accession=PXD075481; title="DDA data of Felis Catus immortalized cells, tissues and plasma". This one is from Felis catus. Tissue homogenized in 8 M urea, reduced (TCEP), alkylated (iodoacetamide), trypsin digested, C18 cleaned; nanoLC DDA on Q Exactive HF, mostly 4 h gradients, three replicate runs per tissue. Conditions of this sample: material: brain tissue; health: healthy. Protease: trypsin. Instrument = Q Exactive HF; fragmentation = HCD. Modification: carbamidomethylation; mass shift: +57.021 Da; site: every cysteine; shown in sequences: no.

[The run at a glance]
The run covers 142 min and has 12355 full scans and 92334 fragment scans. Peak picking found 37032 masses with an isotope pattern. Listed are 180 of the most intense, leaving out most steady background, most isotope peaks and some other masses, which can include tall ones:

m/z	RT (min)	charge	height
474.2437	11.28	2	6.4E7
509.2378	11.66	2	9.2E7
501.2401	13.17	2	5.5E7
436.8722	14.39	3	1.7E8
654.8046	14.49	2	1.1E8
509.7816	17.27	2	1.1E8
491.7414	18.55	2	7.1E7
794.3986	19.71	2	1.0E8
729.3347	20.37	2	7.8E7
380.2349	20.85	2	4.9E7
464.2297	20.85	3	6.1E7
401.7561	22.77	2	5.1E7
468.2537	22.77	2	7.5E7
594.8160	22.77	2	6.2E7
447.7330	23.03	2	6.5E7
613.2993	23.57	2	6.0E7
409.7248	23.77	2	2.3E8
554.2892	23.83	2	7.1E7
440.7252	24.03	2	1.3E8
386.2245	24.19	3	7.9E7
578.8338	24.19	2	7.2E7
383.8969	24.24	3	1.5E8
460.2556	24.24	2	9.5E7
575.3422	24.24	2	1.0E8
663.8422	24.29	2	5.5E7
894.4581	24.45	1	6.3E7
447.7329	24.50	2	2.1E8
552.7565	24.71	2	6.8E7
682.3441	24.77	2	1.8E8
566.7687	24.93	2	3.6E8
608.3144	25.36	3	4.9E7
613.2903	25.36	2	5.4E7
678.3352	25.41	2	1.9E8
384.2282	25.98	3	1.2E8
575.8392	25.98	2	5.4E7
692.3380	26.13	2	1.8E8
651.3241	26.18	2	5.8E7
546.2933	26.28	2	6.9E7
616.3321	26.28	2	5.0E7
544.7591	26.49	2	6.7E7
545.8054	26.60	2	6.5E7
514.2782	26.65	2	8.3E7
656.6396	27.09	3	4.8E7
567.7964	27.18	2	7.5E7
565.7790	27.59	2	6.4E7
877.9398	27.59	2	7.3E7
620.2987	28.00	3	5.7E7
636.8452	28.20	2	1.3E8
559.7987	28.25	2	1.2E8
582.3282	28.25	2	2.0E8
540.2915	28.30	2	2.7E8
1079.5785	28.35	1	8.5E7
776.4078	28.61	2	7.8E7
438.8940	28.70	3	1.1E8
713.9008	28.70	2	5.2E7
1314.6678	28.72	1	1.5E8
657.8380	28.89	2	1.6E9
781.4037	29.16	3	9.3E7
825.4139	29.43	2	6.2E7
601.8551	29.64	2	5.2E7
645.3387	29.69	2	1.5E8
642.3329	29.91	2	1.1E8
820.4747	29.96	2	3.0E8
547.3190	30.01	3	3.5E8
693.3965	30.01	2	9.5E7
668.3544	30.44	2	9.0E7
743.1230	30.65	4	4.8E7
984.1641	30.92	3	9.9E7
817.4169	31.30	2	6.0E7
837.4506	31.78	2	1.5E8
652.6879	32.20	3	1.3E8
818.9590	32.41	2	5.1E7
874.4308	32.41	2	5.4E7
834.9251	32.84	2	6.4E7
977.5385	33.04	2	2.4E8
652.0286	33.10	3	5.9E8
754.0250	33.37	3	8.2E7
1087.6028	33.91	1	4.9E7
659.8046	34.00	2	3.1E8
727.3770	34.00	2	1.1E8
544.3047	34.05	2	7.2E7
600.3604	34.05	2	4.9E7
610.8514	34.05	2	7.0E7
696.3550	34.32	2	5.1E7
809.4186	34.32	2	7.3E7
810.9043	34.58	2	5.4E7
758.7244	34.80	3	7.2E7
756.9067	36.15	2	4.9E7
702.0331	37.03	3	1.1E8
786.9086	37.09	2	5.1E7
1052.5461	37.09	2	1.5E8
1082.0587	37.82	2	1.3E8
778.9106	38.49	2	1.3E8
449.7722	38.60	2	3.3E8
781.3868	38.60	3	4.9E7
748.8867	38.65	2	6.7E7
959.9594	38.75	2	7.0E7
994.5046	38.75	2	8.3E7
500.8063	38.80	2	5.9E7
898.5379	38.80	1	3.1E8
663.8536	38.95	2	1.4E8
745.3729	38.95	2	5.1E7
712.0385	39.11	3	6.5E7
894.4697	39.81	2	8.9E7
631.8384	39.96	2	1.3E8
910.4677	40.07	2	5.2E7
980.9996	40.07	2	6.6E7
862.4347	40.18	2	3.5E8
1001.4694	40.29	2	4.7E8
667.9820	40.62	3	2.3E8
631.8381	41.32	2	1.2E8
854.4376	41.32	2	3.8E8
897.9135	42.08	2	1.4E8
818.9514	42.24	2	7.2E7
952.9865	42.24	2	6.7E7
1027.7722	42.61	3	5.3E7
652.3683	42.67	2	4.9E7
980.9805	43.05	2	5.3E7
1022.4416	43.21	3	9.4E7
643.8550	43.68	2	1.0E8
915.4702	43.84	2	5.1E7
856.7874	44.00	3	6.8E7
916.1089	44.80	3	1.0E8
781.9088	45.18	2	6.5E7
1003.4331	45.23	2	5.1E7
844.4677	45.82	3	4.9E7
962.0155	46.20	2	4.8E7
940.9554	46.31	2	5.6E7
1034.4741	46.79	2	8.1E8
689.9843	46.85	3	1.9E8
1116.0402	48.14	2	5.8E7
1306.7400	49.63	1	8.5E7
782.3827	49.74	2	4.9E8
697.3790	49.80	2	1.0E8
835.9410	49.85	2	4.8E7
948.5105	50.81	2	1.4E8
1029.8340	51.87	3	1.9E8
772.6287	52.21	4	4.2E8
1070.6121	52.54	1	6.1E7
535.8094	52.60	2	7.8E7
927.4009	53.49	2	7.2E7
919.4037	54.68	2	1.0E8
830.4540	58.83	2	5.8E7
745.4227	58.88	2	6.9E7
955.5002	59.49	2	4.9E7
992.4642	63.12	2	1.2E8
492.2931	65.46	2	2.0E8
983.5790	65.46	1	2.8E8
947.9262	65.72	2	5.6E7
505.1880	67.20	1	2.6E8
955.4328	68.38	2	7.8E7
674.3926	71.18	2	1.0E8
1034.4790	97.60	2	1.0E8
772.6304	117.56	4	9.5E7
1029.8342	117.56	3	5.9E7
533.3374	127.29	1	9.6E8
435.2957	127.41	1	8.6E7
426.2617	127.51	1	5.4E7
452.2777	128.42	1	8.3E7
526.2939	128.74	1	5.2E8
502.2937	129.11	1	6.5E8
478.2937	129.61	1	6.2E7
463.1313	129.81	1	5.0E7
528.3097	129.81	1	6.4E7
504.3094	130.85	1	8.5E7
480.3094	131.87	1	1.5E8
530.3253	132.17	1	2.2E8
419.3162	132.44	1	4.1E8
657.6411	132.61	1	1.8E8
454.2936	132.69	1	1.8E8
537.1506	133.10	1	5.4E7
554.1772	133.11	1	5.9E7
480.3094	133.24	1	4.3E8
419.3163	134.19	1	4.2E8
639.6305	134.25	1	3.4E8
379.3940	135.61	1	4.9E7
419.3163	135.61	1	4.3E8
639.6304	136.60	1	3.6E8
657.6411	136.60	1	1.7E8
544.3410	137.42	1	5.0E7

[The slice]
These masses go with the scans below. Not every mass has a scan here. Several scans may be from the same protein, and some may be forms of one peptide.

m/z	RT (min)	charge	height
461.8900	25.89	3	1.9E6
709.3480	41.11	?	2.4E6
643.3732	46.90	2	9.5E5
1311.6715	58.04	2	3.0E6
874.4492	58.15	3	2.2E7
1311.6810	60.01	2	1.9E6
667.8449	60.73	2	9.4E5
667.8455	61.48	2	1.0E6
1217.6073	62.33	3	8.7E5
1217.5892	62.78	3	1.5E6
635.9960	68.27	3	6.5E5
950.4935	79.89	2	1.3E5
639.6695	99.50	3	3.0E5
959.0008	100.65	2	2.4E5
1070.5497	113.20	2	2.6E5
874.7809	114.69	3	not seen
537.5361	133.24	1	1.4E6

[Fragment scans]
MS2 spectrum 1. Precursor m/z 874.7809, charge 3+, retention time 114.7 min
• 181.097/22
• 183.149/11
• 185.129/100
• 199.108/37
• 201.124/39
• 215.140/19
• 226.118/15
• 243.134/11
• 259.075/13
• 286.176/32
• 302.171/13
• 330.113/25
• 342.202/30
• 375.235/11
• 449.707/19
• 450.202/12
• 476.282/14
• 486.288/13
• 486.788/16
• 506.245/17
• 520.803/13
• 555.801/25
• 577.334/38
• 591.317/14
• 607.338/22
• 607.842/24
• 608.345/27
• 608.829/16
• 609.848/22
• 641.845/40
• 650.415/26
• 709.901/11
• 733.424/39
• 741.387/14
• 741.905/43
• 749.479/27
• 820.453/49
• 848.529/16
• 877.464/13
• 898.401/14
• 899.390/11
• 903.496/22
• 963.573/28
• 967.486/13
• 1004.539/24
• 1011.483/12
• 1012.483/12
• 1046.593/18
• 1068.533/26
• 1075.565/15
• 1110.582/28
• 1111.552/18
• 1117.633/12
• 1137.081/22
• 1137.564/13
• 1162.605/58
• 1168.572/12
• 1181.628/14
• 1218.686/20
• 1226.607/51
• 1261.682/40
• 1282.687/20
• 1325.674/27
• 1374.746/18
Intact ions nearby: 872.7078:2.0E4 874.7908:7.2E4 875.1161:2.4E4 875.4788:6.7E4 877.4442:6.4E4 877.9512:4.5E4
What it could be:
- LAAPSYGDLN(+0.98)HLVSLTM(+15.99)SGVTTSLR isolated at M+2 - 60%
- LAAPSYGDLNHLVSLTM(+15.99)SGVTTSLR isolated at M+3 - 30%
Protein: a variant or close relative of Tubulin beta 4A class IVa (TUBB4A, A0ABI8ASP1)
Labelled peaks under the best match:
• 181.097/22 = ?
• 183.149/11 = ?
• 185.129/100 = b2
• 199.108/37 = ?
• 201.124/39 = ?
• 215.140/19 = ?
• 226.118/15 = ?
• 243.134/11 = ?
• 259.075/13 = ?
• 286.176/32 = ?
• 302.171/13 = int. SLT
• 330.113/25 = ?
• 342.202/30 = ?
• 375.235/11 = y3
• 449.707/19 = ?
• 450.202/12 = ?
• 476.282/14 = y4
• 486.288/13 = ?
• 486.788/16 = ?
• 506.245/17 = ?
• 520.803/13 = ?
• 555.801/25 = ?
• 577.334/38 = y5
• 591.317/14 = y11 2+
• 607.338/22 = ?
• 607.842/24 = ?
• 608.345/27 = ?
• 608.829/16 = ?
• 609.848/22 = ?
• 641.845/40 = ?
• 650.415/26 = ?
• 709.901/11 = ?
• 733.424/39 = y7
• 741.387/14 = ?
• 741.905/43 = ?
• 749.479/27 = ?
• 820.453/49 = y8
• 848.529/16 = ?
• 877.464/13 = ?
• 898.401/14 = ?
• 899.390/11 = ?
• 903.496/22 = y9-CH4SO
• 963.573/28 = ?
• 967.486/13 = y9
• 1004.539/24 = y10-CH4SO
• 1011.483/12 = ?
• 1012.483/12 = ?
• 1046.593/18 = ?
• 1068.533/26 = y10
• 1075.565/15 = ?
• 1110.582/28 = ?
• 1111.552/18 = ?
• 1117.633/12 = ?
• 1137.081/22 = ?
• 1137.564/13 = ?
• 1162.605/58 = ?
• 1168.572/12 = ?
• 1181.628/14 = y11
• 1218.686/20 = ?
• 1226.607/51 = ?
• 1261.682/40 = ?
• 1282.687/20 = ?
• 1325.674/27 = ?
• 1374.746/18 = ?

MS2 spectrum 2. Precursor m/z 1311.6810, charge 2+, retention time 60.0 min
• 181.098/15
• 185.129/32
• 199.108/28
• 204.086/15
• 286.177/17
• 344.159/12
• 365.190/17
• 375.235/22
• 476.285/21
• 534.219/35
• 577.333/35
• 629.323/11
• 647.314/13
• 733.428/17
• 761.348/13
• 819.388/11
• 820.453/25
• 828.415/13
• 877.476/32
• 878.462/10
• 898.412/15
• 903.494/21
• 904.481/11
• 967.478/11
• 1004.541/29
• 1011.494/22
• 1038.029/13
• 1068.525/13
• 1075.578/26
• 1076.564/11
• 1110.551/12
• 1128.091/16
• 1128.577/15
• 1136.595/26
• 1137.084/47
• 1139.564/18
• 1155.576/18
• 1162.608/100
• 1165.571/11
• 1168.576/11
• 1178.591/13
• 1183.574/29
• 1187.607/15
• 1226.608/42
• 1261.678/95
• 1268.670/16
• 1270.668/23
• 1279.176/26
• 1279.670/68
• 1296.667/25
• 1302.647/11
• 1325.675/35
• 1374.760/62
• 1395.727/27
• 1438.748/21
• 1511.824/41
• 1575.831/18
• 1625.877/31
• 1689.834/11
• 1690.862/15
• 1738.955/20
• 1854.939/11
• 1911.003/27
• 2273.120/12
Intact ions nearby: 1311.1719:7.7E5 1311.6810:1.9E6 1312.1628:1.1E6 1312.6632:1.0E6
What it could be:
- LAAPSYGDLNHLVSLTM(+15.99)SGVTTSLR isolated at M+3 - 90%
Protein: a variant or close relative of Tubulin beta 4A class IVa (TUBB4A, A0ABI8ASP1)
Labelled peaks:
• 181.098/15 = ?
• 185.129/32 = b2
• 199.108/28 = ?
• 204.086/15 = ?
• 286.177/17 = ?
• 344.159/12 = ?
• 365.190/17 = ?
• 375.235/22 = y3
• 476.285/21 = y4
• 534.219/35 = ?
• 577.333/35 = y5
• 629.323/11 = ?
• 647.314/13 = ?
• 733.428/17 = y7
• 761.348/13 = ?
• 819.388/11 = ?
• 820.453/25 = y8
• 828.415/13 = ?
• 877.476/32 = ?
• 878.462/10 = ?
• 898.412/15 = ?
• 903.494/21 = y9-CH4SO
• 904.481/11 = ?
• 967.478/11 = y9
• 1004.541/29 = y10-CH4SO
• 1011.494/22 = ?
• 1038.029/13 = ?
• 1068.525/13 = y10
• 1075.578/26 = ?
• 1076.564/11 = ?
• 1110.551/12 = ?
• 1128.091/16 = ?
• 1128.577/15 = ?
• 1136.595/26 = ?
• 1137.084/47 = ?
• 1139.564/18 = b11
• 1155.576/18 = ?
• 1162.608/100 = ?
• 1165.571/11 = ?
• 1168.576/11 = ?
• 1178.591/13 = ?
• 1183.574/29 = ?
• 1187.607/15 = ?
• 1226.608/42 = ?
• 1261.678/95 = ?
• 1268.670/16 = y12
• 1270.668/23 = ?
• 1279.176/26 = ?
• 1279.670/68 = ?
• 1296.667/25 = ?
• 1302.647/11 = ?
• 1325.675/35 = ?
• 1374.760/62 = ?
• 1395.727/27 = ?
• 1438.748/21 = b14
• 1511.824/41 = ?
• 1575.831/18 = ?
• 1625.877/31 = ?
• 1689.834/11 = ?
• 1690.862/15 = ?
• 1738.955/20 = ?
• 1854.939/11 = ?
• 1911.003/27 = ?
• 2273.120/12 = ?

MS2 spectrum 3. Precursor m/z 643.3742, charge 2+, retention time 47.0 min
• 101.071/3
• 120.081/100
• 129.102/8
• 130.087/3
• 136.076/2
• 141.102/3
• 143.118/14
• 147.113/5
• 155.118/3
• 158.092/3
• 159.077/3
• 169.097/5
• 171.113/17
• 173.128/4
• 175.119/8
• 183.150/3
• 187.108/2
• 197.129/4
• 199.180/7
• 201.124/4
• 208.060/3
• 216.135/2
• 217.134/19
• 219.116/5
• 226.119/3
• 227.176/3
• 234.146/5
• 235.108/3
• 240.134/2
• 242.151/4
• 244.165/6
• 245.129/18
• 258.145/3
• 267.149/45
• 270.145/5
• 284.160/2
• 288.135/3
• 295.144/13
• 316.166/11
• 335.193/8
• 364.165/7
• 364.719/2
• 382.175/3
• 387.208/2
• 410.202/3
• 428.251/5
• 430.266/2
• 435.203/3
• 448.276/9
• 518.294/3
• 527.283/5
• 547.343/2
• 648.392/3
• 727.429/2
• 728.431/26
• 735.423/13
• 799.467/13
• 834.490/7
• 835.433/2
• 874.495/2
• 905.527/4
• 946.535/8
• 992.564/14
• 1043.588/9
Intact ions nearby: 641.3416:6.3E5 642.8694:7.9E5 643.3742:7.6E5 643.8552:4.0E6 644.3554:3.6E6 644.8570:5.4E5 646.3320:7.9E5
What it could be:
- GLAPFAPITLER isolated at M+1 - 90%
- ILNAFSVLPSPK - 5%
Protein: Angiotensinogen (AGT, A0ABI7XUA2)
Labelled peaks under the best match:
• 101.071/3 = ?
• 120.081/100 = immonium F
• 129.102/8 = ?
• 130.087/3 = ?
• 136.076/2 = ?
• 141.102/3 = int. AP-CO
• 143.118/14 = a2
• 147.113/5 = ?
• 155.118/3 = ?
• 158.092/3 = y1-NH3
• 159.077/3 = ?
• 169.097/5 = int. AP
• 171.113/17 = b2
• 173.128/4 = ?
• 175.119/8 = y1
• 183.150/3 = ?
• 187.108/2 = ?
• 197.129/4 = ?
• 199.180/7 = ?
• 201.124/4 = ?
• 208.060/3 = ?
• 216.135/2 = ?
• 217.134/19 = int. PF-CO
• 219.116/5 = ?
• 226.119/3 = ?
• 227.176/3 = ?
• 234.146/5 = ?
• 235.108/3 = ?
• 240.134/2 = ?
• 242.151/4 = b3
• 244.165/6 = ?
• 245.129/18 = int. PF
• 258.145/3 = ?
• 267.149/45 = ?
• 270.145/5 = ?
• 284.160/2 = ?
• 288.135/3 = ?
• 295.144/13 = ?
• 316.166/11 = int. APF
• 335.193/8 = ?
• 364.165/7 = ?
• 364.719/2 = y6 2+
• 382.175/3 = ?
• 387.208/2 = ?
• 410.202/3 = ?
• 428.251/5 = ?
• 430.266/2 = ?
• 435.203/3 = ?
• 448.276/9 = ?
• 518.294/3 = y4
• 527.283/5 = ?
• 547.343/2 = ?
• 648.392/3 = ?
• 727.429/2 = ?
• 728.431/26 = y6
• 735.423/13 = ?
• 799.467/13 = y7
• 834.490/7 = ?
• 835.433/2 = ?
• 874.495/2 = ?
• 905.527/4 = ?
• 946.535/8 = y8
• 992.564/14 = ?
• 1043.588/9 = y9
Likely co-fragmented peptide: FFSAVSTVLTSK (2+, m/z 643.85): y1 = 147.11, y2 = 234.15, b2 = 295.14, y3 = 335.19, b3 = 382.18, y4 = 448.28, y5 = 547.34, y6 = 648.39, y7 = 735.42, y8 = 834.49, y9 = 905.53, y10 = 992.56

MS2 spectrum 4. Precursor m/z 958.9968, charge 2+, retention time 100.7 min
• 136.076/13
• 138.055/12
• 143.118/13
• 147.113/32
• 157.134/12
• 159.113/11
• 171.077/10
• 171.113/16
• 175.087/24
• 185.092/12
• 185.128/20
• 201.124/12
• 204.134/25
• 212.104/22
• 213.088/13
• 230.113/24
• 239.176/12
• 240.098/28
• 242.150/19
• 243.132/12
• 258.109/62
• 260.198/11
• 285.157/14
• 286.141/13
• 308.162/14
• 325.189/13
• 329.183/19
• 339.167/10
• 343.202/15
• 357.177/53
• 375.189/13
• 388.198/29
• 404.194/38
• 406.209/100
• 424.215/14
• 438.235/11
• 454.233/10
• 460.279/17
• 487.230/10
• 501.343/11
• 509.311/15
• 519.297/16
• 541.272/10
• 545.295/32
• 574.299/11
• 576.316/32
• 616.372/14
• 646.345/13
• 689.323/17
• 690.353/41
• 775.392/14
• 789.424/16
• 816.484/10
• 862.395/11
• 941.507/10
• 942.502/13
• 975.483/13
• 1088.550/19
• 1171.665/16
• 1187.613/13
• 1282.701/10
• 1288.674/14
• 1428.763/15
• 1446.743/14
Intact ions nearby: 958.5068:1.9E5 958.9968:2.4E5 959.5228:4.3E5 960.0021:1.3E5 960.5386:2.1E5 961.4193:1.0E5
What it could be:
- QTLQSATVEAIEADEAIK - 99%
Protein: Serine/threonine-protein phosphatase (PPP3CA, A0ABI7YKJ5)
Labelled peaks:
• 136.076/13 = ?
• 138.055/12 = ?
• 143.118/13 = ?
• 147.113/32 = y1
• 157.134/12 = ?
• 159.113/11 = ?
• 171.077/10 = ?
• 171.113/16 = ?
• 175.087/24 = ?
• 185.092/12 = ?
• 185.128/20 = ?
• 201.124/12 = ?
• 204.134/25 = ?
• 212.104/22 = b2-H2O
• 213.088/13 = b2-NH3
• 230.113/24 = b2
• 239.176/12 = ?
• 240.098/28 = ?
• 242.150/19 = ?
• 243.132/12 = ?
• 258.109/62 = ?
• 260.198/11 = y2
• 285.157/14 = ?
• 286.141/13 = ?
• 308.162/14 = ?
• 325.189/13 = b3-H2O
• 329.183/19 = int. LQS
• 339.167/10 = ?
• 343.202/15 = b3
• 357.177/53 = ?
• 375.189/13 = ?
• 388.198/29 = ?
• 404.194/38 = ?
• 406.209/100 = ?
• 424.215/14 = ?
• 438.235/11 = ?
• 454.233/10 = b4-NH3
• 460.279/17 = y4
• 487.230/10 = ?
• 501.343/11 = ?
• 509.311/15 = ?
• 519.297/16 = ?
• 541.272/10 = b5-NH3
• 545.295/32 = ?
• 574.299/11 = ?
• 576.316/32 = ?
• 616.372/14 = ?
• 646.345/13 = y6
• 689.323/17 = ?
• 690.353/41 = ?
• 775.392/14 = y7
• 789.424/16 = ?
• 816.484/10 = ?
• 862.395/11 = ?
• 941.507/10 = y9-H2O
• 942.502/13 = ?
• 975.483/13 = ?
• 1088.550/19 = y10
• 1171.665/16 = ?
• 1187.613/13 = y11
• 1282.701/10 = ?
• 1288.674/14 = y12
• 1428.763/15 = ?
• 1446.743/14 = y14
Likely co-fragmented peptide: STSVIEQGGIQTVDQLIK (2+, m/z 958.53): b4 = 375.19, y4 = 501.34, y5 = 616.37, y7 = 816.48

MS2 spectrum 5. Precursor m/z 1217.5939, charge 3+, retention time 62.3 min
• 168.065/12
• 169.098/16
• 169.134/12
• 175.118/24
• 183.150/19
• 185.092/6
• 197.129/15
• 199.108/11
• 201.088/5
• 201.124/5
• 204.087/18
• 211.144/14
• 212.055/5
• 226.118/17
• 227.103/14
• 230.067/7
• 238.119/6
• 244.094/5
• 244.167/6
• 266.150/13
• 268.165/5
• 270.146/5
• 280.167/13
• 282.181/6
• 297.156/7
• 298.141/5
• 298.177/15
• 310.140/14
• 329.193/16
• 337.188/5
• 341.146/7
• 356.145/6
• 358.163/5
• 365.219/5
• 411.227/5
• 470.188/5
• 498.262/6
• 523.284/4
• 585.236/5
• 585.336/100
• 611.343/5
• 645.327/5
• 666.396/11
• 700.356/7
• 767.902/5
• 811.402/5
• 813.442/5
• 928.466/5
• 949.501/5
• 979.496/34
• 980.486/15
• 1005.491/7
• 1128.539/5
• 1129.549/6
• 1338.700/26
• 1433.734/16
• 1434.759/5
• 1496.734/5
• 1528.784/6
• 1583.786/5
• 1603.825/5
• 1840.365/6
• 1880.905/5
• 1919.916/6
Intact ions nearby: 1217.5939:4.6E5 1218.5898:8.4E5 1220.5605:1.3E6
What it could be:
- AEPAPVASSAPPASSLYSSPVTSSAPLAEDIDPELAR - 90%
Protein: Hepatocyte growth factor-regulated tyrosine kinase substrate (HGS, A0ABI7ZP91)
Labelled peaks:
• 168.065/12 = ?
• 169.098/16 = ?
• 169.134/12 = ?
• 175.118/24 = y1
• 183.150/19 = ?
• 185.092/6 = ?
• 197.129/15 = ?
• 199.108/11 = ?
• 201.088/5 = b2
• 201.124/5 = ?
• 204.087/18 = ?
• 211.144/14 = ?
• 212.055/5 = ?
• 226.118/17 = ?
• 227.103/14 = ?
• 230.067/7 = ?
• 238.119/6 = ?
• 244.094/5 = ?
• 244.167/6 = ?
• 266.150/13 = int. PAP
• 268.165/5 = int. APV
• 270.146/5 = a3
• 280.167/13 = int. PVT-H2O
• 282.181/6 = int. APL
• 297.156/7 = ?
• 298.141/5 = b3
• 298.177/15 = int. PVT
• 310.140/14 = ?
• 329.193/16 = ?
• 337.188/5 = int. APPA
• 341.146/7 = ?
• 356.145/6 = ?
• 358.163/5 = ?
• 365.219/5 = int. PAPV
• 411.227/5 = ?
• 470.188/5 = ?
• 498.262/6 = ?
• 523.284/4 = int. PAPVAS
• 585.236/5 = ?
• 585.336/100 = y5
• 611.343/5 = ?
• 645.327/5 = ?
• 666.396/11 = ?
• 700.356/7 = y6
• 767.902/5 = ?
• 811.402/5 = ?
• 813.442/5 = y7
• 928.466/5 = y8
• 949.501/5 = ?
• 979.496/34 = ?
• 980.486/15 = ?
• 1005.491/7 = ?
• 1128.539/5 = y10
• 1129.549/6 = y10 isotope
• 1338.700/26 = y12
• 1433.734/16 = b16
• 1434.759/5 = ?
• 1496.734/5 = y14
• 1528.784/6 = ?
• 1583.786/5 = y15
• 1603.825/5 = ?
• 1840.365/6 = ?
• 1880.905/5 = ?
• 1919.916/6 = ?

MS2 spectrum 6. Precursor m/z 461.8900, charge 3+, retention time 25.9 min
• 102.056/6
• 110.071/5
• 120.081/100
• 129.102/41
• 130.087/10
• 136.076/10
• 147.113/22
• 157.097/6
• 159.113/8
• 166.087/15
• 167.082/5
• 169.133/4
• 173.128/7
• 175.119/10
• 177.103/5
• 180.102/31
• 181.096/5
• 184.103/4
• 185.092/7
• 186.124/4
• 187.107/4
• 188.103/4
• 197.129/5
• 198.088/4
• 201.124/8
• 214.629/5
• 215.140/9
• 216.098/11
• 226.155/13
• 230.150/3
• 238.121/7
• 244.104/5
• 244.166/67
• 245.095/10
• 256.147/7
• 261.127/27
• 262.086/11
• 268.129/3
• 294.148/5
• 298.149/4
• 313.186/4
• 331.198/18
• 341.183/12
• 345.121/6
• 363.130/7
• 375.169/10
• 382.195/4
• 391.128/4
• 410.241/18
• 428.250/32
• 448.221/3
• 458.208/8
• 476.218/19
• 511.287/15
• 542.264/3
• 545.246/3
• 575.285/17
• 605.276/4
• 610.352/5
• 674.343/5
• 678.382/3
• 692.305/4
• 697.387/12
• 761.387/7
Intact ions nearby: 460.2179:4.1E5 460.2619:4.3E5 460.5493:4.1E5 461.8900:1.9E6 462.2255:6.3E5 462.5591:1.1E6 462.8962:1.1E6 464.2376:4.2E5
What it could be:
- IM(+15.99)NTFSVM(+15.99)PSPK - 99%
Protein: a variant or close relative of Tubulin beta 4A class IVa (TUBB4A, A0ABI8ASP1)
Labelled peaks:
• 102.056/6 = ?
• 110.071/5 = ?
• 120.081/100 = immonium F
• 129.102/41 = y1-H2O
• 130.087/10 = y1-NH3
• 136.076/10 = ?
• 147.113/22 = y1
• 157.097/6 = y3-H2O 2+
• 159.113/8 = int. SV-CO
• 166.087/15 = ?
• 167.082/5 = int. PS-H2O
• 169.133/4 = ?
• 173.128/7 = ?
• 175.119/10 = ?
• 177.103/5 = ?
• 180.102/31 = ?
• 181.096/5 = ?
• 184.103/4 = ?
• 185.092/7 = int. PS
• 186.124/4 = ?
• 187.107/4 = int. SV
• 188.103/4 = int. NT-CO
• 197.129/5 = b2-CH4SO
• 198.088/4 = int. NT-H2O
• 201.124/8 = ?
• 214.629/5 = y4 2+
• 215.140/9 = ?
• 216.098/11 = int. NT
• 226.155/13 = y2-H2O
• 230.150/3 = ?
• 238.121/7 = ?
• 244.104/5 = ?
• 244.166/67 = y2
• 245.095/10 = int. M(+15.99)P
• 256.147/7 = ?
• 261.127/27 = b2
• 262.086/11 = int. M(+15.99)N
• 268.129/3 = ?
• 294.148/5 = ?
• 298.149/4 = ?
• 313.186/4 = y3-H2O
• 331.198/18 = y3
• 341.183/12 = ?
• 345.121/6 = int. M(+15.99)NT-H2O
• 363.130/7 = int. M(+15.99)NT
• 375.169/10 = b3
• 382.195/4 = ?
• 391.128/4 = ?
• 410.241/18 = y4-H2O
• 428.250/32 = y4
• 448.221/3 = a4
• 458.208/8 = b4-H2O
• 476.218/19 = b4
• 511.287/15 = y5-CH4SO
• 542.264/3 = ?
• 545.246/3 = ?
• 575.285/17 = y5
• 605.276/4 = b5-H2O
• 610.352/5 = y6-CH4SO
• 674.343/5 = ?
• 678.382/3 = ?
• 692.305/4 = b6-H2O
• 697.387/12 = y7-CH4SO
• 761.387/7 = y7

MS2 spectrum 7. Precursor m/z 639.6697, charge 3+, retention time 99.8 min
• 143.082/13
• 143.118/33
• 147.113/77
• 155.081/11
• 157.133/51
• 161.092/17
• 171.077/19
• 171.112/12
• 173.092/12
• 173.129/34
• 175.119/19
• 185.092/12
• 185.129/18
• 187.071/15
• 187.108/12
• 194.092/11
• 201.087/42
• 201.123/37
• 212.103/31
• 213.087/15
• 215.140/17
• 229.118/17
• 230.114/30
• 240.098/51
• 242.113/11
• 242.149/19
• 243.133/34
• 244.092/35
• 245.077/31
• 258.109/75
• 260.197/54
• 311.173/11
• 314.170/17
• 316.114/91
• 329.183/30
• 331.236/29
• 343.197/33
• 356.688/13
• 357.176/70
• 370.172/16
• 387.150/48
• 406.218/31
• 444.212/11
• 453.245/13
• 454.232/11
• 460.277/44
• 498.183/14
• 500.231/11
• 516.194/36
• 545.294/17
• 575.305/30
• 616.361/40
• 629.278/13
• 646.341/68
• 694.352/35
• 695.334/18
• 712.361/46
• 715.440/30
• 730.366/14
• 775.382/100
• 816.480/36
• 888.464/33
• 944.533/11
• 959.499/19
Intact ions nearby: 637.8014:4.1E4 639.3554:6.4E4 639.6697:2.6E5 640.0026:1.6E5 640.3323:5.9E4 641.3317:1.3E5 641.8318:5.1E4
The same neutral mass as scan 4, at another charge. Recurring here: scan 4's b2, b3, y1, y2, y4, y6 and y7.
What it could be:
- QTLQSATVEAIEADEAIK - 99%
Protein: Serine/threonine-protein phosphatase (PPP3CA, A0ABI7YKJ5)
Labelled peaks:
• 143.082/13 = ?
• 143.118/33 = ?
• 147.113/77 = y1
• 155.081/11 = ?
• 157.133/51 = ?
• 161.092/17 = ?
• 171.077/19 = ?
• 171.112/12 = ?
• 173.092/12 = ?
• 173.129/34 = ?
• 175.119/19 = ?
• 185.092/12 = ?
• 185.129/18 = ?
• 187.071/15 = ?
• 187.108/12 = ?
• 194.092/11 = ?
• 201.087/42 = ?
• 201.123/37 = ?
• 212.103/31 = b2-H2O
• 213.087/15 = b2-NH3
• 215.140/17 = ?
• 229.118/17 = ?
• 230.114/30 = b2
• 240.098/51 = ?
• 242.113/11 = ?
• 242.149/19 = ?
• 243.133/34 = ?
• 244.092/35 = ?
• 245.077/31 = ?
• 258.109/75 = ?
• 260.197/54 = y2
• 311.173/11 = int. LQS-H2O
• 314.170/17 = int. EAI
• 316.114/91 = int. EAD
• 329.183/30 = int. LQS
• 331.236/29 = y3
• 343.197/33 = b3
• 356.688/13 = ?
• 357.176/70 = ?
• 370.172/16 = ?
• 387.150/48 = int. ADEA
• 406.218/31 = ?
• 444.212/11 = ?
• 453.245/13 = b4-H2O
• 454.232/11 = b4-NH3
• 460.277/44 = y4
• 498.183/14 = ?
• 500.231/11 = ?
• 516.194/36 = ?
• 545.294/17 = ?
• 575.305/30 = y5
• 616.361/40 = ?
• 629.278/13 = ?
• 646.341/68 = y6
• 694.352/35 = ?
• 695.334/18 = ?
• 712.361/46 = b7-H2O
• 715.440/30 = ?
• 730.366/14 = b7
• 775.382/100 = y7
• 816.480/36 = ?
• 888.464/33 = y8
• 944.533/11 = ?
• 959.499/19 = y9

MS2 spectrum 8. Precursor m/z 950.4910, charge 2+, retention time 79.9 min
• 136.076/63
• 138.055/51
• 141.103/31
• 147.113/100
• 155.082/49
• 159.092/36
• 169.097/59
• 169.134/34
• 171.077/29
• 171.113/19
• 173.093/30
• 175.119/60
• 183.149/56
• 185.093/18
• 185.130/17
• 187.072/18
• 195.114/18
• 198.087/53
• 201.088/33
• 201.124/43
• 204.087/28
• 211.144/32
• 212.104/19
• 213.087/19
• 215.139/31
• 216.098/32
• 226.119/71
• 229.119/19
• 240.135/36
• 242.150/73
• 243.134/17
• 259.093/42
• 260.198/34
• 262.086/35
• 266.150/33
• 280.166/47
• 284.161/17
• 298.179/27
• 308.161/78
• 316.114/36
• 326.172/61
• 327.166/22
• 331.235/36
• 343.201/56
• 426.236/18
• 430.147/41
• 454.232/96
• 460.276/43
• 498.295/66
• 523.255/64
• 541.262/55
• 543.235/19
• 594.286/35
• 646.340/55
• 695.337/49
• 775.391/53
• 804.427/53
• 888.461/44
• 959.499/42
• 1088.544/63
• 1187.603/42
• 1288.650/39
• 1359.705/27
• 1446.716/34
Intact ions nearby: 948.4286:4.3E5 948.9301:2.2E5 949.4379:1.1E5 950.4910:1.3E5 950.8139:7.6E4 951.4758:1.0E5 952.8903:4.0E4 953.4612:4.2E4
Compared with scan 4, the neutral mass is about 17.01 Da lighter. The peaks in common include scan 4's y2, y4, y6, y7, y10, y11, y12 and y14.
What it could be:
- (-17.03)-QTLQSATVEAIEADEAIK - 99%
Protein: Serine/threonine-protein phosphatase (PPP3CA, A0ABI7YKJ5)
Labelled peaks:
• 136.076/63 = ?
• 138.055/51 = ?
• 141.103/31 = ?
• 147.113/100 = y1
• 155.082/49 = int. AT-H2O
• 159.092/36 = ?
• 169.097/59 = ?
• 169.134/34 = ?
• 171.077/29 = ?
• 171.113/19 = ?
• 173.093/30 = int. AT
• 175.119/60 = ?
• 183.149/56 = ?
• 185.093/18 = a2
• 185.130/17 = int. AI
• 187.072/18 = int. AD
• 195.114/18 = ?
• 198.087/53 = int. QS-H2O
• 201.088/33 = int. EA
• 201.124/43 = int. TV
• 204.087/28 = ?
• 211.144/32 = ?
• 212.104/19 = ?
• 213.087/19 = b2
• 215.139/31 = int. TL
• 216.098/32 = int. QS
• 226.119/71 = ?
• 229.119/19 = int. VE
• 240.135/36 = ?
• 242.150/73 = int. LQ
• 243.134/17 = int. IE
• 259.093/42 = ?
• 260.198/34 = y2
• 262.086/35 = ?
• 266.150/33 = ?
• 280.166/47 = ?
• 284.161/17 = ?
• 298.179/27 = a3
• 308.161/78 = b3-H2O
• 316.114/36 = int. EAD
• 326.172/61 = b3
• 327.166/22 = ?
• 331.235/36 = y3
• 343.201/56 = int. TLQ
• 426.236/18 = a4
• 430.147/41 = ?
• 454.232/96 = b4
• 460.276/43 = y4
• 498.295/66 = ?
• 523.255/64 = b5-H2O
• 541.262/55 = b5
• 543.235/19 = ?
• 594.286/35 = b6-H2O
• 646.340/55 = y6
• 695.337/49 = b7-H2O
• 775.391/53 = y7
• 804.427/53 = ?
• 888.461/44 = y8
• 959.499/42 = y9
• 1088.544/63 = y10
• 1187.603/42 = y11
• 1288.650/39 = y12
• 1359.705/27 = y13
• 1446.716/34 = y14

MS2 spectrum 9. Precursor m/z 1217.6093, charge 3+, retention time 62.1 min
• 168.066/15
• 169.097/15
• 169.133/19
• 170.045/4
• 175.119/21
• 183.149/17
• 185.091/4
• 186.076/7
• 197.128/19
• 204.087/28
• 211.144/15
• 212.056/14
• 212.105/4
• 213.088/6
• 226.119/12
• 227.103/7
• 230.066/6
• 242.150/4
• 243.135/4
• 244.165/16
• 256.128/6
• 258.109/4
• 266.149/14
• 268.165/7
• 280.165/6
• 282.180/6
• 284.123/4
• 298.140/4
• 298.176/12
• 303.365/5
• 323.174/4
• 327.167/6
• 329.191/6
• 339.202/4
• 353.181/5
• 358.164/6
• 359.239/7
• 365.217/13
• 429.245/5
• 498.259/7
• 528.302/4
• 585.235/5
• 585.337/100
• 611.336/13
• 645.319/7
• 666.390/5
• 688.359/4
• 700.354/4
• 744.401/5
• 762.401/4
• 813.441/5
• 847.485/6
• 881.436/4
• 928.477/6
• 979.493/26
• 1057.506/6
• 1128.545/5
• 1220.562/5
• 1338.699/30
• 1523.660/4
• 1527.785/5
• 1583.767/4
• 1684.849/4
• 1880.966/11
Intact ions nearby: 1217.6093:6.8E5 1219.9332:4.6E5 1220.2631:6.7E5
The same precursor as scan 5 and at about the same time. Recurring here: that scan's y1, y5, y6, y7, y8, y10, y12 and y15.
What it could be:
- AEPAPVASSAPPASSLYSSPVTSSAPLAEDIDPELAR - 90%
Protein: Hepatocyte growth factor-regulated tyrosine kinase substrate (HGS, A0ABI7ZP91)
Labelled peaks:
• 168.066/15 = ?
• 169.097/15 = ?
• 169.133/19 = ?
• 170.045/4 = ?
• 175.119/21 = y1
• 183.149/17 = ?
• 185.091/4 = ?
• 186.076/7 = ?
• 197.128/19 = ?
• 204.087/28 = ?
• 211.144/15 = ?
• 212.056/14 = ?
• 212.105/4 = ?
• 213.088/6 = ?
• 226.119/12 = ?
• 227.103/7 = ?
• 230.066/6 = ?
• 242.150/4 = ?
• 243.135/4 = ?
• 244.165/16 = ?
• 256.128/6 = int. SAP
• 258.109/4 = ?
• 266.149/14 = int. PAP
• 268.165/7 = int. APV
• 280.165/6 = int. PVT-H2O
• 282.180/6 = int. APL
• 284.123/4 = ?
• 298.140/4 = b3
• 298.176/12 = int. PVT
• 303.365/5 = ?
• 323.174/4 = ?
• 327.167/6 = ?
• 329.191/6 = ?
• 339.202/4 = int. APVA
• 353.181/5 = int. SAPP
• 358.164/6 = ?
• 359.239/7 = y3
• 365.217/13 = int. PAPV
• 429.245/5 = ?
• 498.259/7 = ?
• 528.302/4 = ?
• 585.235/5 = ?
• 585.337/100 = y5
• 611.336/13 = ?
• 645.319/7 = ?
• 666.390/5 = ?
• 688.359/4 = ?
• 700.354/4 = y6
• 744.401/5 = ?
• 762.401/4 = ?
• 813.441/5 = y7
• 847.485/6 = ?
• 881.436/4 = b10
• 928.477/6 = y8
• 979.493/26 = ?
• 1057.506/6 = y9
• 1128.545/5 = y10
• 1220.562/5 = ?
• 1338.699/30 = y12
• 1523.660/4 = ?
• 1527.785/5 = ?
• 1583.767/4 = y15
• 1684.849/4 = y16
• 1880.966/11 = y18

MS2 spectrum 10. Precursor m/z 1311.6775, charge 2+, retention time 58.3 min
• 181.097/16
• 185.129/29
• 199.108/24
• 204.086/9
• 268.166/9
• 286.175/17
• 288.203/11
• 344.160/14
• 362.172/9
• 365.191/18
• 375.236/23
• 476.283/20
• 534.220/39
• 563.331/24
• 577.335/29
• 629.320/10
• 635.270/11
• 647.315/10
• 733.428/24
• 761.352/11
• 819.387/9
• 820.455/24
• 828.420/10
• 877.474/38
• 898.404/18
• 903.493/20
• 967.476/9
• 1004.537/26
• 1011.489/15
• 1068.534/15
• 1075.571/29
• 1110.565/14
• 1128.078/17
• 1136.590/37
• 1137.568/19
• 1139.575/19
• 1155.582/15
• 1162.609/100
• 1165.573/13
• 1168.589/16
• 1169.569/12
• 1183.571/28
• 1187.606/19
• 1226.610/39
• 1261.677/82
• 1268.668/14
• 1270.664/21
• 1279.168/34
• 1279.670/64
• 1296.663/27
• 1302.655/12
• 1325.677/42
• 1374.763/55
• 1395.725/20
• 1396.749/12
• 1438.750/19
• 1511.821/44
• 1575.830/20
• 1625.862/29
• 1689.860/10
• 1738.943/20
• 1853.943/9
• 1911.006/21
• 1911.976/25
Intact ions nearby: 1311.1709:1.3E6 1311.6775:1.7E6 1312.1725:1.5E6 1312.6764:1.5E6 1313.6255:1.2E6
What it could be:
- LAAPSYGDLNHLVSLTM(+15.99)SGVTTSLR isolated at M+3 - 70%
- LAAPSYGDLN(+0.98)HLVSLTM(+15.99)SGVTTSLR isolated at M+2 - 15%
Protein: a variant or close relative of Tubulin beta 4A class IVa (TUBB4A, A0ABI8ASP1)
Labelled peaks under the best match:
• 181.097/16 = ?
• 185.129/29 = b2
• 199.108/24 = ?
• 204.086/9 = ?
• 268.166/9 = ?
• 286.175/17 = ?
• 288.203/11 = y2
• 344.160/14 = ?
• 362.172/9 = ?
• 365.191/18 = ?
• 375.236/23 = y3
• 476.283/20 = y4
• 534.220/39 = ?
• 563.331/24 = ?
• 577.335/29 = y5
• 629.320/10 = ?
• 635.270/11 = ?
• 647.315/10 = ?
• 733.428/24 = y7
• 761.352/11 = ?
• 819.387/9 = ?
• 820.455/24 = y8
• 828.420/10 = ?
• 877.474/38 = ?
• 898.404/18 = ?
• 903.493/20 = y9-CH4SO
• 967.476/9 = y9
• 1004.537/26 = y10-CH4SO
• 1011.489/15 = ?
• 1068.534/15 = y10
• 1075.571/29 = ?
• 1110.565/14 = ?
• 1128.078/17 = ?
• 1136.590/37 = ?
• 1137.568/19 = ?
• 1139.575/19 = ?
• 1155.582/15 = ?
• 1162.609/100 = ?
• 1165.573/13 = ?
• 1168.589/16 = ?
• 1169.569/12 = ?
• 1183.571/28 = ?
• 1187.606/19 = ?
• 1226.610/39 = ?
• 1261.677/82 = ?
• 1268.668/14 = y12
• 1270.664/21 = ?
• 1279.168/34 = ?
• 1279.670/64 = ?
• 1296.663/27 = ?
• 1302.655/12 = ?
• 1325.677/42 = ?
• 1374.763/55 = ?
• 1395.725/20 = ?
• 1396.749/12 = ?
• 1438.750/19 = b14
• 1511.821/44 = ?
• 1575.830/20 = ?
• 1625.862/29 = ?
• 1689.860/10 = ?
• 1738.943/20 = ?
• 1853.943/9 = ?
• 1911.006/21 = ?
• 1911.976/25 = ?

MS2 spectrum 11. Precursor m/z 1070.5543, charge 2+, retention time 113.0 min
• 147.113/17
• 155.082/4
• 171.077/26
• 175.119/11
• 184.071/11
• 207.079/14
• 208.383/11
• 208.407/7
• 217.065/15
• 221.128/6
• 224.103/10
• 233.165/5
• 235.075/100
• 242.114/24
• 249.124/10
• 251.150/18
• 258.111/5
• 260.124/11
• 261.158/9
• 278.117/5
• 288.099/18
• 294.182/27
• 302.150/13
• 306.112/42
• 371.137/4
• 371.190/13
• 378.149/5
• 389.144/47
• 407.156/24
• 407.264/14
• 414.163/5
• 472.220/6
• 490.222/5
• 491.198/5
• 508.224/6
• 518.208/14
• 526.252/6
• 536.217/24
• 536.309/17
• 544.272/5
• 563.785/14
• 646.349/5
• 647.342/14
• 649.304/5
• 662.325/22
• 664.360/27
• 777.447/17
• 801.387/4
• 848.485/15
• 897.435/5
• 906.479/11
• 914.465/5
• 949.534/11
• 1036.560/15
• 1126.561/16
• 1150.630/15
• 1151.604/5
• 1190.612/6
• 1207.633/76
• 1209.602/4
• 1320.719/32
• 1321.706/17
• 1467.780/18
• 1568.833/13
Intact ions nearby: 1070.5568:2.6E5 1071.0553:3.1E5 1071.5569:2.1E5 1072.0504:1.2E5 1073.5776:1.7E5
What it could be:
- GLKMAATFIGNSTAIQELFK - 90%
Protein: Tubulin beta 4A class IVa (TUBB4A, A0ABI8ASP1)
Labelled peaks:
• 147.113/17 = y1
• 155.082/4 = ?
• 171.077/26 = ?
• 175.119/11 = ?
• 184.071/11 = ?
• 207.079/14 = ?
• 208.383/11 = ?
• 208.407/7 = ?
• 217.065/15 = ?
• 221.128/6 = ?
• 224.103/10 = ?
• 233.165/5 = ?
• 235.075/100 = ?
• 242.114/24 = int. STA-H2O
• 249.124/10 = ?
• 251.150/18 = ?
• 258.111/5 = ?
• 260.124/11 = int. STA
• 261.158/9 = ?
• 278.117/5 = ?
• 288.099/18 = ?
• 294.182/27 = y2
• 302.150/13 = ?
• 306.112/42 = ?
• 371.137/4 = ?
• 371.190/13 = int. IQE
• 378.149/5 = ?
• 389.144/47 = ?
• 407.156/24 = ?
• 407.264/14 = y3
• 414.163/5 = ?
• 472.220/6 = ?
• 490.222/5 = ?
• 491.198/5 = ?
• 508.224/6 = ?
• 518.208/14 = ?
• 526.252/6 = ?
• 536.217/24 = ?
• 536.309/17 = y4
• 544.272/5 = ?
• 563.785/14 = ?
• 646.349/5 = y5-H2O
• 647.342/14 = y5-NH3
• 649.304/5 = ?
• 662.325/22 = ?
• 664.360/27 = y5
• 777.447/17 = y6
• 801.387/4 = ?
• 848.485/15 = y7
• 897.435/5 = ?
• 906.479/11 = ?
• 914.465/5 = ?
• 949.534/11 = y8
• 1036.560/15 = y9
• 1126.561/16 = ?
• 1150.630/15 = y10
• 1151.604/5 = ?
• 1190.612/6 = y11-NH3
• 1207.633/76 = y11
• 1209.602/4 = ?
• 1320.719/32 = y12
• 1321.706/17 = ?
• 1467.780/18 = y13
• 1568.833/13 = y14

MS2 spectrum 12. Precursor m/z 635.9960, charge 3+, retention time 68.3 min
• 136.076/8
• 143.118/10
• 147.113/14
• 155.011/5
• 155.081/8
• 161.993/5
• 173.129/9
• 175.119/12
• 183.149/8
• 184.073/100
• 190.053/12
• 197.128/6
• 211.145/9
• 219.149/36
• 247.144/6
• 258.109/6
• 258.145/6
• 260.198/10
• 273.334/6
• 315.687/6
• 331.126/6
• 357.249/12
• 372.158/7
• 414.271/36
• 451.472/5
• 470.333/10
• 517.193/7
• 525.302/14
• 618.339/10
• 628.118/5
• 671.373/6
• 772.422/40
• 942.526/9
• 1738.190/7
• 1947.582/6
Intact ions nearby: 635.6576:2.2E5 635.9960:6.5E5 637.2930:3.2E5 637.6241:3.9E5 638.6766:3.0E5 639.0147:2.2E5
What it could be: unknown

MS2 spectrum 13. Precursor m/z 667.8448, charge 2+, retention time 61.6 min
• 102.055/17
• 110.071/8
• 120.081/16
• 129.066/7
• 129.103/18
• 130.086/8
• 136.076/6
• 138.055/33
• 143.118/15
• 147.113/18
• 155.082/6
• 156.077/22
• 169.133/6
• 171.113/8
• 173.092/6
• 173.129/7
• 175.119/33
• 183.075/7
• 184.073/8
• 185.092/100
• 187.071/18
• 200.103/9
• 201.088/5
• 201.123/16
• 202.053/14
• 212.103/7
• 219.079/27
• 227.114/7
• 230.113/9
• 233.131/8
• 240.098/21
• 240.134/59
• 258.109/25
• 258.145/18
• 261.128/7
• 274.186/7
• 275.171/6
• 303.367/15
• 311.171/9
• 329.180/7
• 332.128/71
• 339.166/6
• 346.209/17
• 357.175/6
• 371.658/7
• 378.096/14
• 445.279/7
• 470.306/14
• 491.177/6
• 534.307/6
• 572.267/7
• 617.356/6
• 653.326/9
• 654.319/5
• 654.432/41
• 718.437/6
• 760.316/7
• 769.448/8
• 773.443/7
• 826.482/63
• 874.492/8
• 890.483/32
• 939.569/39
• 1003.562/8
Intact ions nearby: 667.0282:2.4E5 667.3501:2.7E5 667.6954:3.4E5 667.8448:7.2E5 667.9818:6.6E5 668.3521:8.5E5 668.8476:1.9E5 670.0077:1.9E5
What it could be:
- (+42.01)-AAM(+15.99)LGDAIM(+15.99)LVR - 99%
Protein: Atypical kinase COQ8A, mitochondrial (COQ8A, A0ABI7WZK6)
Labelled peaks:
• 102.055/17 = ?
• 110.071/8 = ?
• 120.081/16 = ?
• 129.066/7 = ?
• 129.103/18 = ?
• 130.086/8 = ?
• 136.076/6 = ?
• 138.055/33 = ?
• 143.118/15 = ?
• 147.113/18 = ?
• 155.082/6 = ?
• 156.077/22 = ?
• 169.133/6 = ?
• 171.113/8 = ?
• 173.092/6 = ?
• 173.129/7 = ?
• 175.119/33 = y1
• 183.075/7 = ?
• 184.073/8 = ?
• 185.092/100 = b2
• 187.071/18 = ?
• 200.103/9 = ?
• 201.088/5 = ?
• 201.123/16 = ?
• 202.053/14 = ?
• 212.103/7 = ?
• 219.079/27 = ?
• 227.114/7 = ?
• 230.113/9 = ?
• 233.131/8 = ?
• 240.098/21 = ?
• 240.134/59 = ?
• 258.109/25 = ?
• 258.145/18 = ?
• 261.128/7 = ?
• 274.186/7 = y2
• 275.171/6 = ?
• 303.367/15 = ?
• 311.171/9 = ?
• 329.180/7 = ?
• 332.128/71 = b3
• 339.166/6 = ?
• 346.209/17 = ?
• 357.175/6 = int. LGDA
• 371.658/7 = ?
• 378.096/14 = ?
• 445.279/7 = ?
• 470.306/14 = y4-CH4SO
• 491.177/6 = ?
• 534.307/6 = y4
• 572.267/7 = ?
• 617.356/6 = ?
• 653.326/9 = ?
• 654.319/5 = ?
• 654.432/41 = y6-CH4SO
• 718.437/6 = ?
• 760.316/7 = ?
• 769.448/8 = ?
• 773.443/7 = ?
• 826.482/63 = y8-CH4SO
• 874.492/8 = ?
• 890.483/32 = y8
• 939.569/39 = y9-CH4SO
• 1003.562/8 = y9

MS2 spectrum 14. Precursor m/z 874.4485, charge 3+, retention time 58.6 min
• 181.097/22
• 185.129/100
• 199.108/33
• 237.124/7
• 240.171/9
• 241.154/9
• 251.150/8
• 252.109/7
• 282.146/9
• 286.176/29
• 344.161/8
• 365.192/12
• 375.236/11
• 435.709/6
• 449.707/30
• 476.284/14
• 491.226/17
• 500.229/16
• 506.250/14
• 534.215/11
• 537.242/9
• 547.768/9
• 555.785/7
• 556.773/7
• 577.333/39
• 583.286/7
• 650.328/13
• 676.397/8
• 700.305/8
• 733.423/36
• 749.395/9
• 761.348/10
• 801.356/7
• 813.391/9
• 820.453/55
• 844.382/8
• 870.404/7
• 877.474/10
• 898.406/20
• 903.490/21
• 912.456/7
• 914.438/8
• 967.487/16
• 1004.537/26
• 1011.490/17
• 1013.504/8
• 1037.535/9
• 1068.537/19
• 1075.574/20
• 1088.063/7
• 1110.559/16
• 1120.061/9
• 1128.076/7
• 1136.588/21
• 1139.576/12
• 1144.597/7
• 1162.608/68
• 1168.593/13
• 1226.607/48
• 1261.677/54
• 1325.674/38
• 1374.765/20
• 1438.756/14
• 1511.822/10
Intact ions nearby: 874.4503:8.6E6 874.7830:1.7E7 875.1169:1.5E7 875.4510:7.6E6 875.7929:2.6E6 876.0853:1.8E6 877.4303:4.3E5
What it could be:
- LAAPSYGDLNHLVSLTM(+15.99)SGVTTSLR isolated at M+2 - 55%
- LAAPSYGDLN(+0.98)HLVSLTM(+15.99)SGVTTSLR isolated at M+1 - 30%
Protein: a variant or close relative of Tubulin beta 4A class IVa (TUBB4A, A0ABI8ASP1)
Labelled peaks under the best match:
• 181.097/22 = ?
• 185.129/100 = b2
• 199.108/33 = ?
• 237.124/7 = ?
• 240.171/9 = ?
• 241.154/9 = ?
• 251.150/8 = ?
• 252.109/7 = ?
• 282.146/9 = ?
• 286.176/29 = ?
• 344.161/8 = ?
• 365.192/12 = int. LNH
• 375.236/11 = y3
• 435.709/6 = ?
• 449.707/30 = ?
• 476.284/14 = y4
• 491.226/17 = ?
• 500.229/16 = ?
• 506.250/14 = ?
• 534.215/11 = ?
• 537.242/9 = ?
• 547.768/9 = ?
• 555.785/7 = ?
• 556.773/7 = ?
• 577.333/39 = y5
• 583.286/7 = ?
• 650.328/13 = ?
• 676.397/8 = y6
• 700.305/8 = ?
• 733.423/36 = y7
• 749.395/9 = ?
• 761.348/10 = ?
• 801.356/7 = ?
• 813.391/9 = ?
• 820.453/55 = y8
• 844.382/8 = ?
• 870.404/7 = ?
• 877.474/10 = ?
• 898.406/20 = ?
• 903.490/21 = y9-CH4SO
• 912.456/7 = ?
• 914.438/8 = ?
• 967.487/16 = y9
• 1004.537/26 = y10-CH4SO
• 1011.490/17 = ?
• 1013.504/8 = b20-NH3 2+
• 1037.535/9 = ?
• 1068.537/19 = y10
• 1075.574/20 = ?
• 1088.063/7 = ?
• 1110.559/16 = ?
• 1120.061/9 = ?
• 1128.076/7 = ?
• 1136.588/21 = ?
• 1139.576/12 = ?
• 1144.597/7 = ?
• 1162.608/68 = ?
• 1168.593/13 = ?
• 1226.607/48 = ?
• 1261.677/54 = ?
• 1325.674/38 = ?
• 1374.765/20 = ?
• 1438.756/14 = ?
• 1511.822/10 = ?

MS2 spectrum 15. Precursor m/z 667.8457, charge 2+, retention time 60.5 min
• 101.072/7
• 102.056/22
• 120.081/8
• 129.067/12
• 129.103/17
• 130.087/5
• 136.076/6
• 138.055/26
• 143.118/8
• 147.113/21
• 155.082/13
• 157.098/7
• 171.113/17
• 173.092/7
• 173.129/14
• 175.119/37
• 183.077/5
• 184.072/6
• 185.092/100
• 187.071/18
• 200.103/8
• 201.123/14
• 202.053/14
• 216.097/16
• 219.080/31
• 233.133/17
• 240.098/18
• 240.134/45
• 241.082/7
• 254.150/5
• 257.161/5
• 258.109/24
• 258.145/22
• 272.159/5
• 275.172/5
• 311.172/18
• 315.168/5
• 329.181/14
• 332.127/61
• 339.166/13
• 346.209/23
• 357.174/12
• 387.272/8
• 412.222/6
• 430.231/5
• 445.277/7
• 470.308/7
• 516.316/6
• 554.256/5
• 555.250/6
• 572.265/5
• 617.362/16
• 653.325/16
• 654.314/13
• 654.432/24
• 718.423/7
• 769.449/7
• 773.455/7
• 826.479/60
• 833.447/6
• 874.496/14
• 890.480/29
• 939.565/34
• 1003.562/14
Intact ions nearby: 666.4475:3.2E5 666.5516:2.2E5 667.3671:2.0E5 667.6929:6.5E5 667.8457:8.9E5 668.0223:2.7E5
Same precursor as scan 13. The peaks in common include scan 13's b2, b3, y1, y8 and y9.
What it could be:
- (+42.01)-AAM(+15.99)LGDAIM(+15.99)LVR - 99%
Protein: Atypical kinase COQ8A, mitochondrial (COQ8A, A0ABI7WZK6)
Labelled peaks:
• 101.072/7 = ?
• 102.056/22 = ?
• 120.081/8 = ?
• 129.067/12 = ?
• 129.103/17 = ?
• 130.087/5 = ?
• 136.076/6 = ?
• 138.055/26 = ?
• 143.118/8 = ?
• 147.113/21 = ?
• 155.082/13 = ?
• 157.098/7 = a2
• 171.113/17 = ?
• 173.092/7 = ?
• 173.129/14 = ?
• 175.119/37 = y1
• 183.077/5 = ?
• 184.072/6 = ?
• 185.092/100 = b2
• 187.071/18 = ?
• 200.103/8 = ?
• 201.123/14 = ?
• 202.053/14 = ?
• 216.097/16 = ?
• 219.080/31 = ?
• 233.133/17 = ?
• 240.098/18 = ?
• 240.134/45 = ?
• 241.082/7 = ?
• 254.150/5 = ?
• 257.161/5 = y2-NH3
• 258.109/24 = ?
• 258.145/22 = ?
• 272.159/5 = ?
• 275.172/5 = ?
• 311.172/18 = ?
• 315.168/5 = ?
• 329.181/14 = ?
• 332.127/61 = b3
• 339.166/13 = ?
• 346.209/23 = ?
• 357.174/12 = int. LGDA
• 387.272/8 = y3
• 412.222/6 = ?
• 430.231/5 = ?
• 445.277/7 = ?
• 470.308/7 = y4-CH4SO
• 516.316/6 = ?
• 554.256/5 = ?
• 555.250/6 = ?
• 572.265/5 = ?
• 617.362/16 = ?
• 653.325/16 = ?
• 654.314/13 = ?
• 654.432/24 = y6-CH4SO
• 718.423/7 = y6
• 769.449/7 = ?
• 773.455/7 = ?
• 826.479/60 = y8-CH4SO
• 833.447/6 = y7
• 874.496/14 = ?
• 890.480/29 = y8
• 939.565/34 = y9-CH4SO
• 1003.562/14 = y9

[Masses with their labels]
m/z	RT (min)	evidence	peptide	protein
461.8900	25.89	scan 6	IM(+15.99)NTFSVM(+15.99)PSPK	a variant or close relative of TUBB4A
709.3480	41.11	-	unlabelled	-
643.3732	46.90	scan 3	GLAPFAPITLER isolated at M+1	AGT
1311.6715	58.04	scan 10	LAAPSYGDLNHLVSLTM(+15.99)SGVTTSLR isolated at M+3 (uncertain)	a variant or close relative of TUBB4A
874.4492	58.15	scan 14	LAAPSYGDLNHLVSLTM(+15.99)SGVTTSLR isolated at M+2 (uncertain)	a variant or close relative of TUBB4A
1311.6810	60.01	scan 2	LAAPSYGDLNHLVSLTM(+15.99)SGVTTSLR isolated at M+3	a variant or close relative of TUBB4A
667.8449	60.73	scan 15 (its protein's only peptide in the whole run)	(+42.01)-AAM(+15.99)LGDAIM(+15.99)LVR	COQ8A (rests on one peptide)
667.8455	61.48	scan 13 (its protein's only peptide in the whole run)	(+42.01)-AAM(+15.99)LGDAIM(+15.99)LVR	COQ8A (rests on one peptide)
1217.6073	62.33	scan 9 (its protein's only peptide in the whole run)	AEPAPVASSAPPASSLYSSPVTSSAPLAEDIDPELAR	HGS (rests on one peptide)
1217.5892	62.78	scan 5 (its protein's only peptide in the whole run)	AEPAPVASSAPPASSLYSSPVTSSAPLAEDIDPELAR	HGS (rests on one peptide)
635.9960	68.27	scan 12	unlabelled	-
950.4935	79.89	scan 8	(-17.03)-QTLQSATVEAIEADEAIK	PPP3CA
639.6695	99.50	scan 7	QTLQSATVEAIEADEAIK	PPP3CA
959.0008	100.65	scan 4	QTLQSATVEAIEADEAIK	PPP3CA
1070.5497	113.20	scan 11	GLKMAATFIGNSTAIQELFK	TUBB4A
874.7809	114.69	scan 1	LAAPSYGDLN(+0.98)HLVSLTM(+15.99)SGVTTSLR isolated at M+2 (uncertain)	a variant or close relative of TUBB4A
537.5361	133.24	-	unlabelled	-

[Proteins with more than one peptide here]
- Scans 1, 2, 6, 10, 11 and 14: 3 peptides of Tubulin beta 4A class IVa (TUBB4A, A0ABI8ASP1) or of its close relatives.